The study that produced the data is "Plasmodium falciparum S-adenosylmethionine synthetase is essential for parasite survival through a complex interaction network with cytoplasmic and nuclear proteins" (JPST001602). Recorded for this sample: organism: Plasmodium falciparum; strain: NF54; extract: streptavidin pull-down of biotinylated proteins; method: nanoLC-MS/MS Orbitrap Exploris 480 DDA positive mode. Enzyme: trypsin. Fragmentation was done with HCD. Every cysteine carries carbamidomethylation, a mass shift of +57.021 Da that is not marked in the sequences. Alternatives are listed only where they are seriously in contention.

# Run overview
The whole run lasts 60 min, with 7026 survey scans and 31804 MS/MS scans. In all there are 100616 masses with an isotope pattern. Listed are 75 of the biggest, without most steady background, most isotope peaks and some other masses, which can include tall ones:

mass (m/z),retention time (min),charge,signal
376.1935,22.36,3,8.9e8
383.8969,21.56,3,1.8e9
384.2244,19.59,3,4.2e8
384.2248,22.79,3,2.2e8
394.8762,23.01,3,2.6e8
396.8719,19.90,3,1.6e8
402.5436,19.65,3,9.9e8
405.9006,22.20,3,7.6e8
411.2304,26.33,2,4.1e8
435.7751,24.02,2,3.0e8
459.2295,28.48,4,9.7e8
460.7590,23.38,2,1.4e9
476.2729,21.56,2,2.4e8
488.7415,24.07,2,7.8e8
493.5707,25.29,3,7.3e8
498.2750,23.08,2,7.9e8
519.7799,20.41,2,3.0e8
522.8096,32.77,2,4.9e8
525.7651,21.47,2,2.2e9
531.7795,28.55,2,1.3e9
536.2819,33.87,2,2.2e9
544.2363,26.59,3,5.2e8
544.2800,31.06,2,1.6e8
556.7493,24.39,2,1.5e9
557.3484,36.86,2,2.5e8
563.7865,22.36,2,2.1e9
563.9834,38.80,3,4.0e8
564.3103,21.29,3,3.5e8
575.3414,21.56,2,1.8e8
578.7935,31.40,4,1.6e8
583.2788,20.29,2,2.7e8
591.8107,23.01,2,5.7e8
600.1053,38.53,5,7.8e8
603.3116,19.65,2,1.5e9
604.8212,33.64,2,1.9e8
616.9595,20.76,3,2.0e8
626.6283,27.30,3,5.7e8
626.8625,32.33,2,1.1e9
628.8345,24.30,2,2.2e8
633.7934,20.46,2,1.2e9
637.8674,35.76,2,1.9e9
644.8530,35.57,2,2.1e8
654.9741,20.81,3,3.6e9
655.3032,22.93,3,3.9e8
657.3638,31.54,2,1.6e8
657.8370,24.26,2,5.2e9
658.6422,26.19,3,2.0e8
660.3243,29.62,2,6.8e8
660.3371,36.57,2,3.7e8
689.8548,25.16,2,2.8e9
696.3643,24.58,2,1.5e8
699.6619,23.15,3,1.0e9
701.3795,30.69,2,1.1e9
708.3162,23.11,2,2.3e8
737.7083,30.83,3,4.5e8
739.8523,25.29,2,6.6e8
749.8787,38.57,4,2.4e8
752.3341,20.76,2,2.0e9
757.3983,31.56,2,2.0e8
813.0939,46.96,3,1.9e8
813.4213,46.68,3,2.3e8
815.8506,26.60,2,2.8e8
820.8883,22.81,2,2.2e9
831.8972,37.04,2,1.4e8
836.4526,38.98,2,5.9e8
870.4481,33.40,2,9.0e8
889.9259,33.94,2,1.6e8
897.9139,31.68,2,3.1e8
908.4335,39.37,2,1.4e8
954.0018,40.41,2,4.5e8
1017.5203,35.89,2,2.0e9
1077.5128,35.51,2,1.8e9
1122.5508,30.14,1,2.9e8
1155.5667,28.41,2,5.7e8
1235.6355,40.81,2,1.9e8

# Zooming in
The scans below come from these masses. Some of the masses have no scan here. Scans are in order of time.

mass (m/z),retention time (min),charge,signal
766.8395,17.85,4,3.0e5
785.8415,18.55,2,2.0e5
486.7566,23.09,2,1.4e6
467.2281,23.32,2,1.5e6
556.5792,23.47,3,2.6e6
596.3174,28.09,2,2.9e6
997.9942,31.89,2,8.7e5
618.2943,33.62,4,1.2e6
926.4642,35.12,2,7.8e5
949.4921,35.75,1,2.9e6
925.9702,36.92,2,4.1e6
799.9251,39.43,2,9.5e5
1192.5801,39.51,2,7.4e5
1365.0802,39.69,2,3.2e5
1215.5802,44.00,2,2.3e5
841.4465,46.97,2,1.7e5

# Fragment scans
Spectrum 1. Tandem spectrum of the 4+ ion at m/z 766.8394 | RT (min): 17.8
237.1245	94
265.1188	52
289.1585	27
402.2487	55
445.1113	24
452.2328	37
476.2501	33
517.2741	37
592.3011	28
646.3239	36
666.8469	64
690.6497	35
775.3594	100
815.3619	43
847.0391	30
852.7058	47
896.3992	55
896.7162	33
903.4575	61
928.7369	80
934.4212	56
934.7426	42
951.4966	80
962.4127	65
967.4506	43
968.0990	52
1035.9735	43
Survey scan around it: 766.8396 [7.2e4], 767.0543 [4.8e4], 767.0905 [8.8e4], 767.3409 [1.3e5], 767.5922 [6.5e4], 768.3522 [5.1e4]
Putative peptide: YTNNQNMEHNENNETTNIKEEDLNR, probability 90%
Peak assignments: a2 at 237.1245 | b2 at 265.1188 | y2 at 289.1585 | y3 at 402.2487 | y7(2+) at 452.2328 | y4 at 517.2741 | y5 at 646.3239 | y11(2+) at 666.8469 | y17(3+) at 690.6497 | y6 at 775.3594 | y20(3+) at 815.3619 | y7 at 903.4575

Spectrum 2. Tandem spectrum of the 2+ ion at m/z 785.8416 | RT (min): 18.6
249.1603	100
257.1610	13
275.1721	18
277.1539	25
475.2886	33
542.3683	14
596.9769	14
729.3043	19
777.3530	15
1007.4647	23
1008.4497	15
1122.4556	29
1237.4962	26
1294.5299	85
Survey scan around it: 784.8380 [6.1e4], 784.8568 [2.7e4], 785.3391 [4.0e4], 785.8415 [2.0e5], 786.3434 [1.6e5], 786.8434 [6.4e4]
Putative peptide: LYGDDCNEESIQK, probability 99%
Peak assignments: a2 at 249.1603 | y2-H2O at 257.1610 | y2 at 275.1721 | b2 at 277.1539 | y4 at 475.2886 | y12(2+) at 729.3043 | y8 at 1007.4647 | y9 at 1122.4556 | y10 at 1237.4962 | y11 at 1294.5299

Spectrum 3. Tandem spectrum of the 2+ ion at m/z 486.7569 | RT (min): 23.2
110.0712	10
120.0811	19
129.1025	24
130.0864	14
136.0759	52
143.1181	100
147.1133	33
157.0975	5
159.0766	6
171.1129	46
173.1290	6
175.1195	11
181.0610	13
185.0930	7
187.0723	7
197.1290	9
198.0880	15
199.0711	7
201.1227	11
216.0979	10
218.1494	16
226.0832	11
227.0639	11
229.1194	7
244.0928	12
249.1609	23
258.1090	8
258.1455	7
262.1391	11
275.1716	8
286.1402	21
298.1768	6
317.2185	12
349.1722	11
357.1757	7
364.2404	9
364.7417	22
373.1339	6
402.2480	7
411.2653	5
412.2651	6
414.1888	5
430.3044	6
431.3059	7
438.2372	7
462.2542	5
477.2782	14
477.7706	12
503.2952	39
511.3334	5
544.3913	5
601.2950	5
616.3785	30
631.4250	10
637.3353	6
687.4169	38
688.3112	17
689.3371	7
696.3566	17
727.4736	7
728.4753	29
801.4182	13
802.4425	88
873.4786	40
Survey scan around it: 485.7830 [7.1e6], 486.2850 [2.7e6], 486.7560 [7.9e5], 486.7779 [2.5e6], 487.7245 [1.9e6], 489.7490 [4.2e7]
Putative peptide: YIYAISDK, probability 99%
Peak assignments: y1-H2O at 129.1025 | y1-NH3 at 130.0864 | immonium Y at 136.0759 | y1 at 147.1133 | a2 at 249.1609 | y5-H2O(2+) at 258.1455 | y2 at 262.1391 | y3 at 349.1722 | y4 at 462.2542 | y6 at 696.3566

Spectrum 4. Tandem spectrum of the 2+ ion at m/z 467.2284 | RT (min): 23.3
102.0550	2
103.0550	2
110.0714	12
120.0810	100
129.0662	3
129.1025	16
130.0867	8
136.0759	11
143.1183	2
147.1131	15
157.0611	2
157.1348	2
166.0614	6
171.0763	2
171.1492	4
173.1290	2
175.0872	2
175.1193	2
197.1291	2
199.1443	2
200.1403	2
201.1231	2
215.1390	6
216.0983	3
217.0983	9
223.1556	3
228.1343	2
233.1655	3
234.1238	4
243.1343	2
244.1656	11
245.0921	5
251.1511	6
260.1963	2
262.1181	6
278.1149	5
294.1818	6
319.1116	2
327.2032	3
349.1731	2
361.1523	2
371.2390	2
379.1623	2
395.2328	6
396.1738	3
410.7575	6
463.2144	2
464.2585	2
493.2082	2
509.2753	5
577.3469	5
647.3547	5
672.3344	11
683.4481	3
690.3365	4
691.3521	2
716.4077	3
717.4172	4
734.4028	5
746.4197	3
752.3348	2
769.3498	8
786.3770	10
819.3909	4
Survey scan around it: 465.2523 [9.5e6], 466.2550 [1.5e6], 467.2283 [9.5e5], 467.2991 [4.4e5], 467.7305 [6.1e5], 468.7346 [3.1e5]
Putative peptide: FNYNTFK, probability 99%
Peak assignments: immonium F at 120.0810 | y1-H2O at 129.1025 | y1-NH3 at 130.0867 | immonium Y at 136.0759 | y1 at 147.1131 | internal NT at 216.0983 | a2 at 234.1238 | b2-NH3 at 245.0921 | b2 at 262.1181 | internal NY at 278.1149 | y2 at 294.1818 | internal YNT-H2O at 361.1523 | internal YNT at 379.1623 | y3 at 395.2328 | internal NYNT at 493.2082 | y4 at 509.2753 | y5 at 672.3344 | y6-NH3 at 769.3498 | y6 at 786.3770

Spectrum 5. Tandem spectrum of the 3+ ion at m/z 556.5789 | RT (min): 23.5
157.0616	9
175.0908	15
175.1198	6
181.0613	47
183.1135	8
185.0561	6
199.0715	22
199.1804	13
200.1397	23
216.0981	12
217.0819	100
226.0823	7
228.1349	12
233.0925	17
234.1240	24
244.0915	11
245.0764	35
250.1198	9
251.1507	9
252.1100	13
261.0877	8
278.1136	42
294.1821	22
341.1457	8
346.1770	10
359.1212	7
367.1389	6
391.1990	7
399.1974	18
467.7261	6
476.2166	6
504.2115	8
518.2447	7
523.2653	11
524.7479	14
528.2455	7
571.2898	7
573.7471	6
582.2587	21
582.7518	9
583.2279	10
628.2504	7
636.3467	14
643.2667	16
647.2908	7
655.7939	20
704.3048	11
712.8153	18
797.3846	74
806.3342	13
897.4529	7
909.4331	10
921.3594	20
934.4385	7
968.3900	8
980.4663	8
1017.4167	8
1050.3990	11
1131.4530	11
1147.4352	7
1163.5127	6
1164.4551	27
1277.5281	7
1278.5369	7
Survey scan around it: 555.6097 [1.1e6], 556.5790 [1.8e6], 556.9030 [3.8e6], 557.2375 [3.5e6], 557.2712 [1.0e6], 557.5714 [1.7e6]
Putative peptide: YNILNEDYDEHDK, probability 99%
Peak assignments: a2 at 250.1198 | b2-NH3 at 261.0877 | b2 at 278.1136 | b3 at 391.1990 | y3 at 399.1974 | y4 at 528.2455 | y5 at 643.2667 | y6 at 806.3342 | y7 at 921.3594 | y8 at 1050.3990 | y9-NH3 at 1147.4352 | y9 at 1164.4551 | y10 at 1277.5281 | y10+i at 1278.5369

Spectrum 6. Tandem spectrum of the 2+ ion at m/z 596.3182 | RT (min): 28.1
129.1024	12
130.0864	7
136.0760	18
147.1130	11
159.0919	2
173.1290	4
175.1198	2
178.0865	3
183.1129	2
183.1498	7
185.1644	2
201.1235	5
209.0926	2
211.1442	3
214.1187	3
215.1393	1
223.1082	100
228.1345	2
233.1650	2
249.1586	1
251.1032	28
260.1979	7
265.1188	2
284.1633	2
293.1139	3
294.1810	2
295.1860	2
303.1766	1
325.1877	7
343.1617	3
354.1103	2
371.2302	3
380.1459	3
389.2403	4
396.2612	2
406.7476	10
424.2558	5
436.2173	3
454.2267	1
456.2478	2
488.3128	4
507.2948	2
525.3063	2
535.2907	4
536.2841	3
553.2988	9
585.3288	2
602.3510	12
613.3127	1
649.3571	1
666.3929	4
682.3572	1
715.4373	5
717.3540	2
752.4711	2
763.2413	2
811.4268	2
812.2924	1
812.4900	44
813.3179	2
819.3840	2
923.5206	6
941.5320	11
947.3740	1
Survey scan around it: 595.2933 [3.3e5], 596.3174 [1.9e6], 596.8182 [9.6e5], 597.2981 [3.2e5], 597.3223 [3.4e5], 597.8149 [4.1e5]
Putative peptide: SYEPINVELK, probability 99%
Peak assignments: y1-H2O at 129.1024 | y1-NH3 at 130.0864 | immonium Y at 136.0760 | y1 at 147.1130 | internal PI-CO at 183.1498 | internal PI at 211.1442 | internal NV at 214.1187 | a2 at 223.1082 | internal IN at 228.1345 | b2 at 251.1032 | y2 at 260.1979 | internal YE-CO at 265.1188 | internal YE at 293.1139 | internal PIN at 325.1877 | internal NVE at 343.1617 | y3-H2O at 371.2302 | b3 at 380.1459 | y3 at 389.2403 | y7(2+) at 406.7476 | internal PINV at 424.2558 | internal INVE at 456.2478 | y4 at 488.3128 | internal PINVE at 553.2988 | y5-NH3 at 585.3288 | y5 at 602.3510 | y6 at 715.4373 | y7 at 812.4900 | y8-H2O at 923.5206 | y8 at 941.5320

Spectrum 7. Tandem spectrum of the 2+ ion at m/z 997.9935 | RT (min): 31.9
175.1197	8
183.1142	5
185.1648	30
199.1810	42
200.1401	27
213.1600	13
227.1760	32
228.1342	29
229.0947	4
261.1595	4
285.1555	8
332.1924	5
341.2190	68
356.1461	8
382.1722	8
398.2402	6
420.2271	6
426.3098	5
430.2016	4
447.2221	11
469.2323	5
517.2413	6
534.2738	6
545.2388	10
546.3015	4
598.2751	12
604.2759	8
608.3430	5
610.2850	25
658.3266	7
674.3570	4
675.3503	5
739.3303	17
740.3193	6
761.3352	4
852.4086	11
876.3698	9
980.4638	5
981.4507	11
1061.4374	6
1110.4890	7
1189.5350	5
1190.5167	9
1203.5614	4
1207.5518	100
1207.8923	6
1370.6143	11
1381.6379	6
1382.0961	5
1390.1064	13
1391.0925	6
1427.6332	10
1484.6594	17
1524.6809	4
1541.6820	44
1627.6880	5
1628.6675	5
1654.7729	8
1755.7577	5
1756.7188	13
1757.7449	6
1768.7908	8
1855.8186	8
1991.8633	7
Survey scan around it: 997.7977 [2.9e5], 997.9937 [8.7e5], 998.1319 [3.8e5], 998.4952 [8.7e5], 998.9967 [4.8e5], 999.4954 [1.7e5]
Putative peptide: IINLGGGYPEELEYDNAK, probability 99%
Peak assignments: a2 at 199.1810 | y2-H2O at 200.1401 | b2 at 227.1760 | internal IN at 228.1342 | internal NLG at 285.1555 | y3 at 332.1924 | b3 at 341.2190 | internal PEE at 356.1461 | internal INLG at 398.2402 | y4-NH3 at 430.2016 | y4 at 447.2221 | internal PEEL at 469.2323 | internal PEELE at 598.2751 | y10(2+) at 604.2759 | b7-NH3 at 608.3430 | y5 at 610.2850 | y6 at 739.3303 | internal PEELEY at 761.3352 | y7 at 852.4086 | y8 at 981.4507 | y9 at 1110.4890 | y10-H2O at 1189.5350 | y10-NH3 at 1190.5167 | y10 at 1207.5518 | y11 at 1370.6143 | y12 at 1427.6332 | y13 at 1484.6594 | y14 at 1541.6820 | y15 at 1654.7729 | y16 at 1768.7908

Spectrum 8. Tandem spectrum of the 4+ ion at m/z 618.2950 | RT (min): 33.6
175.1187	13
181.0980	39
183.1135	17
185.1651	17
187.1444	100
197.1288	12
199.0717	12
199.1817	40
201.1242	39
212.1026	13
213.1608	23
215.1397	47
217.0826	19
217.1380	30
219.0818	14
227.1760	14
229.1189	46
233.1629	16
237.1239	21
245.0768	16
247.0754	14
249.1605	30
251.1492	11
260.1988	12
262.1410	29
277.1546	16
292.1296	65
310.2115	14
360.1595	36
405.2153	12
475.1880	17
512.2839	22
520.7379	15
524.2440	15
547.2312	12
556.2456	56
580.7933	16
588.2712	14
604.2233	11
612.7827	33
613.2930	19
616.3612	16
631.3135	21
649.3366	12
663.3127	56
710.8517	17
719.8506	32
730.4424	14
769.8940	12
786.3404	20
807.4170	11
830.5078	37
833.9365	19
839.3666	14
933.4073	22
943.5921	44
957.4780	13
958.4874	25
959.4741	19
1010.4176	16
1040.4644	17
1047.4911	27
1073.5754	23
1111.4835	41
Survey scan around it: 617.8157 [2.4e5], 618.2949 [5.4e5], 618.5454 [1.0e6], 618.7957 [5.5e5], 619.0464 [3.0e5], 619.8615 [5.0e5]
Putative peptide: IDMIDESEVLTIADEM[Oxidation]HHIDK, probability 99%
Peak assignments: a2 at 201.1242 | b2 at 229.1189 | y2 at 262.1410 | b3 at 360.1595 | internal DMID at 475.1880 | y4 at 512.2839 | y9-CH4SO(2+) at 524.2440 | y9(2+) at 556.2456 | y10-CH4SO(2+) at 580.7933 | b5 at 588.2712 | y10(2+) at 612.7827 | y11-CH4SO(2+) at 631.3135 | y5 at 649.3366 | y11(2+) at 663.3127 | y12-H2O(2+) at 710.8517 | y12(2+) at 719.8506 | b7-H2O at 786.3404 | y18-NH3(2+) at 1047.4911 | y9 at 1111.4835

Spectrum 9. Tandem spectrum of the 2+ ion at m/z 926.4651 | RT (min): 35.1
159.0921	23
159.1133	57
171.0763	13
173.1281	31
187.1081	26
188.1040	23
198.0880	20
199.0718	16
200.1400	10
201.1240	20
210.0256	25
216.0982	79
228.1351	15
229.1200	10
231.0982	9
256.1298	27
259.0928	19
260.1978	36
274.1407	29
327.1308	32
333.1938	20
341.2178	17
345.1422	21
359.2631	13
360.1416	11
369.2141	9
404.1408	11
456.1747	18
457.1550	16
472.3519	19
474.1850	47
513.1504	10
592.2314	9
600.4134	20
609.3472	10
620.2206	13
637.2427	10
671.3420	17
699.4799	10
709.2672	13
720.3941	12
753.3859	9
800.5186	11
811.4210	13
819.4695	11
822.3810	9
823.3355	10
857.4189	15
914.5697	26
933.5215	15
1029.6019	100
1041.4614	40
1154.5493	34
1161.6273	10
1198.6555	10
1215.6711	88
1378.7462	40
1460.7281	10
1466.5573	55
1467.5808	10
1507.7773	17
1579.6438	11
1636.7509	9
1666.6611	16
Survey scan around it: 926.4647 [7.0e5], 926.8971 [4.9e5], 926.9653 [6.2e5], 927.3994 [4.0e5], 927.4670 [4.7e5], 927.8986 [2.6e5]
Putative peptide: NTEEYWN[Deamidated]NTVQLVLK, probability 95%
Peak assignments: immonium W at 159.0921 | internal TV-CO at 173.1281 | a2 at 188.1040 | b2-H2O at 198.0880 | b2-NH3 at 199.0718 | internal VQ-CO at 200.1400 | internal TV at 201.1240 | b2 at 216.0982 | internal VQ at 228.1351 | internal TE at 231.0982 | internal EE at 259.0928 | y2 at 260.1978 | b3-H2O at 327.1308 | internal VQL at 341.2178 | b3 at 345.1422 | y3 at 359.2631 | internal TEE at 360.1416 | b4-H2O at 456.1747 | b4-NH3 at 457.1550 | y4 at 472.3519 | b4 at 474.1850 | y5 at 600.4134 | b5-NH3 at 620.2206 | b5 at 637.2427 | y6 at 699.4799 | y7 at 800.5186 | b6 at 823.3355 | y8 at 914.5697 | y9 at 1029.6019 | y10-NH3 at 1198.6555 | y10 at 1215.6711 | y11 at 1378.7462 | y12 at 1507.7773

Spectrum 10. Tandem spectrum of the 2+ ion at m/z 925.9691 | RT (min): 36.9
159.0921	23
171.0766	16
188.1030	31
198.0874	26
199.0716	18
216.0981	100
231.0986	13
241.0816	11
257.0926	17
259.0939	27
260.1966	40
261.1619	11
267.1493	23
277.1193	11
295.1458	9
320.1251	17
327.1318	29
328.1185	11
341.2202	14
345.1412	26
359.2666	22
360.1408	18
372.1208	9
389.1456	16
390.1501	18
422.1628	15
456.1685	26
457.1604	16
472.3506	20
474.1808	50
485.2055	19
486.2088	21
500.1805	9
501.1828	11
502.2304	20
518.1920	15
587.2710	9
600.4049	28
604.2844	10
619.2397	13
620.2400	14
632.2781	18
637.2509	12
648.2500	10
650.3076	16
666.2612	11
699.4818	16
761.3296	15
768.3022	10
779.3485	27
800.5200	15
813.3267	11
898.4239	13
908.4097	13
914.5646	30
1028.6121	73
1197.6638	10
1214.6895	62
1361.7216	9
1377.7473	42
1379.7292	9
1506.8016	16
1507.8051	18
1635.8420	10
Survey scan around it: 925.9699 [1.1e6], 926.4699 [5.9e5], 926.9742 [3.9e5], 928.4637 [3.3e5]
Against scan 9, the neutral mass is about 0.99 Da lighter. The peaks in common include scan 9's b5, y2, y3, y4, y5, y6, y7 and y8. Moved by the same mass: scan 9's y9 to 1028.6121, y10 to 1214.6895, y11 to 1377.7473, y12 to 1506.8016.
Putative peptide: NTEEYWNNTVQLVLK, probability 99%
Peak assignments: immonium W at 159.0921 | a2 at 188.1030 | b2-H2O at 198.0874 | b2-NH3 at 199.0716 | b2 at 216.0981 | internal TE at 231.0986 | internal EE-H2O at 241.0816 | internal EE at 259.0939 | y2 at 260.1966 | b3-H2O at 327.1318 | b3-NH3 at 328.1185 | internal VQL at 341.2202 | b3 at 345.1412 | y3 at 359.2666 | internal TEE at 360.1408 | b4-H2O at 456.1685 | b4-NH3 at 457.1604 | y4 at 472.3506 | b4 at 474.1808 | y5 at 600.4049 | b5-H2O at 619.2397 | b5 at 637.2509 | y6 at 699.4818 | y7 at 800.5200 | y8 at 914.5646 | y9 at 1028.6121 | y10-NH3 at 1197.6638 | y10 at 1214.6895 | y11 at 1377.7473 | y12 at 1506.8016 | y12+i at 1507.8051 | y13 at 1635.8420

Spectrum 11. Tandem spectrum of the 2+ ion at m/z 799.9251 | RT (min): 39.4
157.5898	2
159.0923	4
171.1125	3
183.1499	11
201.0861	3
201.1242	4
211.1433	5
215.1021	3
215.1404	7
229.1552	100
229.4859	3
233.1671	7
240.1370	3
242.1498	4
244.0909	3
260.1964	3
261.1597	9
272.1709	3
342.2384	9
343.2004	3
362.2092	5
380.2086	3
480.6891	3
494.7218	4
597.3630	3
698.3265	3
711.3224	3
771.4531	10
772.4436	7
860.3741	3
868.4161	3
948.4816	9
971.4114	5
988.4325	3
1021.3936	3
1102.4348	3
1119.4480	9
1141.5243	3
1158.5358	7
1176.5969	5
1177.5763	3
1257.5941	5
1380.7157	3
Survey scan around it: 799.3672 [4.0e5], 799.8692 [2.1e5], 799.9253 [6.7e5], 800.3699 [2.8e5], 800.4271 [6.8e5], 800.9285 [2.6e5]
Putative peptide: QDSLSSQNQLGVLPL, probability 90%
Peak assignments: internal LG at 171.1125 | internal SL at 201.1242 | y2-H2O at 211.1433 | y2 at 229.1552 | internal QL at 242.1498 | b2 at 244.0909 | y3 at 342.2384 | b8 at 860.3741 | b9-NH3 at 971.4114 | b9 at 988.4325 | b11 at 1158.5358 | b12 at 1257.5941

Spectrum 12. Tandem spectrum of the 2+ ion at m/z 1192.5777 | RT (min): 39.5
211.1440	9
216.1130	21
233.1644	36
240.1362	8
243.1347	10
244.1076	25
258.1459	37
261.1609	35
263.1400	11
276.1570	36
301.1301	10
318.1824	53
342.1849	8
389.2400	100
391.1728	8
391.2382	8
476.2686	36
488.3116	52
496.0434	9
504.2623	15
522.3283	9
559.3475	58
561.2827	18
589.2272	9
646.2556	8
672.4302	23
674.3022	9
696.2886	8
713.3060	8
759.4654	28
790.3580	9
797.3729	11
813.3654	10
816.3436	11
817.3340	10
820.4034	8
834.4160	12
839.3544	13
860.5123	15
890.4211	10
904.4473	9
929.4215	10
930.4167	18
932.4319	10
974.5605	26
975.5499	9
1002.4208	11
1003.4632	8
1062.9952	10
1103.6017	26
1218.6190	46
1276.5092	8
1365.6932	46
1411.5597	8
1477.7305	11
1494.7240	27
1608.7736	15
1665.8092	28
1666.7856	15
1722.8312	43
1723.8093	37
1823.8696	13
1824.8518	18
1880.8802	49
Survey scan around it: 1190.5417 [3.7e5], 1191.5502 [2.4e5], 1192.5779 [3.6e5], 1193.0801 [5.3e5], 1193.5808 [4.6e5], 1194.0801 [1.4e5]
Putative peptide: LFGWGTGGNEFDENTSLAVIEK, probability 99%
Peak assignments: internal GW-CO at 216.1130 | a2 at 233.1644 | internal IE at 243.1347 | internal GW at 244.1076 | y2-H2O at 258.1459 | b2 at 261.1609 | y2 at 276.1570 | internal GWG at 301.1301 | b3 at 318.1824 | y3 at 389.2400 | a4 at 476.2686 | y4 at 488.3116 | b4 at 504.2623 | y5 at 559.3475 | b5 at 561.2827 | y6 at 672.4302 | y7 at 759.4654 | y8 at 860.5123 | b9 at 890.4211 | y18-NH3(2+) at 932.4319 | y9 at 974.5605 | b10-NH3 at 1002.4208 | y10 at 1103.6017 | y11 at 1218.6190 | y12 at 1365.6932 | y13-NH3 at 1477.7305 | y13 at 1494.7240 | y14 at 1608.7736 | y15 at 1665.8092 | y16 at 1722.8312 | y17 at 1823.8696 | y18 at 1880.8802

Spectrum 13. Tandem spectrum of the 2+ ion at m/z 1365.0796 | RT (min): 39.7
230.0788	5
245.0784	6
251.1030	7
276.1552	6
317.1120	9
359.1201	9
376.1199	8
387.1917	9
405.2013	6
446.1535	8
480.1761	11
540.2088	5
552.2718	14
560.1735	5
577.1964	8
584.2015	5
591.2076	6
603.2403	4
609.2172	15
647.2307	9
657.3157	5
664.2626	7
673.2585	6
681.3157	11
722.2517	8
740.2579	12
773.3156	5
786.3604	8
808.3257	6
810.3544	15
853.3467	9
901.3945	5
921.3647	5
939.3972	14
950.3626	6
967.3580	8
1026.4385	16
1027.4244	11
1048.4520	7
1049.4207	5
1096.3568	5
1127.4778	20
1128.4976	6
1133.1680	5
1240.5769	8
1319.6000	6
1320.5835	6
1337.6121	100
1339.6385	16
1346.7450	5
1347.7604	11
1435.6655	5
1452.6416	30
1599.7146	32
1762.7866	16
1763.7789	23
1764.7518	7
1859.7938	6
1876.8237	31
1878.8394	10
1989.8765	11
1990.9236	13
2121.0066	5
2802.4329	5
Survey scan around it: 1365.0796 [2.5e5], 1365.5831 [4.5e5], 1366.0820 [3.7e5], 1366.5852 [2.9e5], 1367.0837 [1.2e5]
Putative peptide: YSNDEMINYFDPLTSEEEFEEK, probability 99%
Peak assignments: internal ND at 230.0788 | internal DE at 245.0784 | b2 at 251.1030 | y2 at 276.1552 | internal SND at 317.1120 | internal NDE at 359.1201 | internal DEM at 376.1199 | y3-H2O at 387.1917 | y3 at 405.2013 | internal SNDE at 446.1535 | b4 at 480.1761 | internal NYFD at 540.2088 | y4 at 552.2718 | b5-H2O at 591.2076 | b5 at 609.2172 | internal PLTSEE at 657.3157 | y5 at 681.3157 | b6-H2O at 722.2517 | b6 at 740.2579 | y6 at 810.3544 | b7 at 853.3467 | y7 at 939.3972 | b8-NH3 at 950.3626 | y8 at 1026.4385 | y9 at 1127.4778 | y10 at 1240.5769 | y11-H2O at 1319.6000 | y11-NH3 at 1320.5835 | y11 at 1337.6121 | y12 at 1452.6416 | y13 at 1599.7146 | y14 at 1762.7866 | y14+i at 1763.7789 | y15-NH3 at 1859.7938 | y15 at 1876.8237 | y16 at 1989.8765

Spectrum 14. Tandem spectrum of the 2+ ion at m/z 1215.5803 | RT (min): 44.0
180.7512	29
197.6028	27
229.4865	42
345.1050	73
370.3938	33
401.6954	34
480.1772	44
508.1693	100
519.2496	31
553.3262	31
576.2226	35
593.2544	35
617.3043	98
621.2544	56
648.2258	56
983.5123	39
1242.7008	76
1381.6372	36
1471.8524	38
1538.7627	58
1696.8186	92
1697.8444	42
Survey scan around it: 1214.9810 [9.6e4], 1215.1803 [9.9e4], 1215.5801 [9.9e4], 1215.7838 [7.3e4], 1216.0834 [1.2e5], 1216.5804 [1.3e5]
Putative peptide: DDNYLLSAGADYTISTLHINSF, probability 90%
Peak assignments: b3 at 345.1050 | a4 at 480.1772 | b4 at 508.1693 | a5 at 593.2544 | y5 at 617.3043 | b5 at 621.2544 | y14 at 1538.7627 | y16 at 1696.8186

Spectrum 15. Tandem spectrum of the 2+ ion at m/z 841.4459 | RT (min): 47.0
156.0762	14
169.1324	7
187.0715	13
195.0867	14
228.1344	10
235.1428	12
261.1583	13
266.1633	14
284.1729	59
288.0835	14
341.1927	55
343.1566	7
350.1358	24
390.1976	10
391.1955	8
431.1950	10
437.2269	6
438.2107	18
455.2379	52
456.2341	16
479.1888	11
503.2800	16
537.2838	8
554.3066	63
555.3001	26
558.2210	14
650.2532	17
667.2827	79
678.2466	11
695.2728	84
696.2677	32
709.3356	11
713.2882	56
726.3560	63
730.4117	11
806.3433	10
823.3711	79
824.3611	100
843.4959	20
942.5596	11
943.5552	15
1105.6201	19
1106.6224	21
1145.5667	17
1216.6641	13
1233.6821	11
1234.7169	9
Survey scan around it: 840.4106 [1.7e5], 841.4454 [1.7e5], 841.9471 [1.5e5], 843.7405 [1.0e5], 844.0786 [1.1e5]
Putative peptide: EGYVQYVLNLLENK, probability 90%
Peak assignments: b2 at 187.0715 | y2 at 261.1583 | b3 at 350.1358 | y3 at 390.1976 | b4-H2O at 431.1950 | y4 at 503.2800 | y6 at 730.4117 | y7 at 843.4959 | y8 at 942.5596 | y9 at 1105.6201 | y9+i at 1106.6224 | y10-NH3 at 1216.6641 | y10 at 1233.6821

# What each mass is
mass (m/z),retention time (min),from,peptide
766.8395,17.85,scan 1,YTNNQNMEHNENNETTNIKEEDLNR
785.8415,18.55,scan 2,LYGDDCNEESIQK
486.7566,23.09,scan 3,YIYAISDK
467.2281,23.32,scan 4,FNYNTFK
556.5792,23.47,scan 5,YNILNEDYDEHDK
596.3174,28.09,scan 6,SYEPINVELK
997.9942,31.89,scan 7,IINLGGGYPEELEYDNAK
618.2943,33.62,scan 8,IDMIDESEVLTIADEM[Oxidation]HHIDK
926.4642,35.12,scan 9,NTEEYWN[Deamidated]NTVQLVLK
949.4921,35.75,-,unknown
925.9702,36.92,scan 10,NTEEYWNNTVQLVLK
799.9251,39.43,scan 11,QDSLSSQNQLGVLPL
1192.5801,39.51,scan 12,LFGWGTGGNEFDENTSLAVIEK
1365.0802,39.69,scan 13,YSNDEMINYFDPLTSEEEFEEK
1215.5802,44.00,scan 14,DDNYLLSAGADYTISTLHINSF
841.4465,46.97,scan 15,EGYVQYVLNLLENK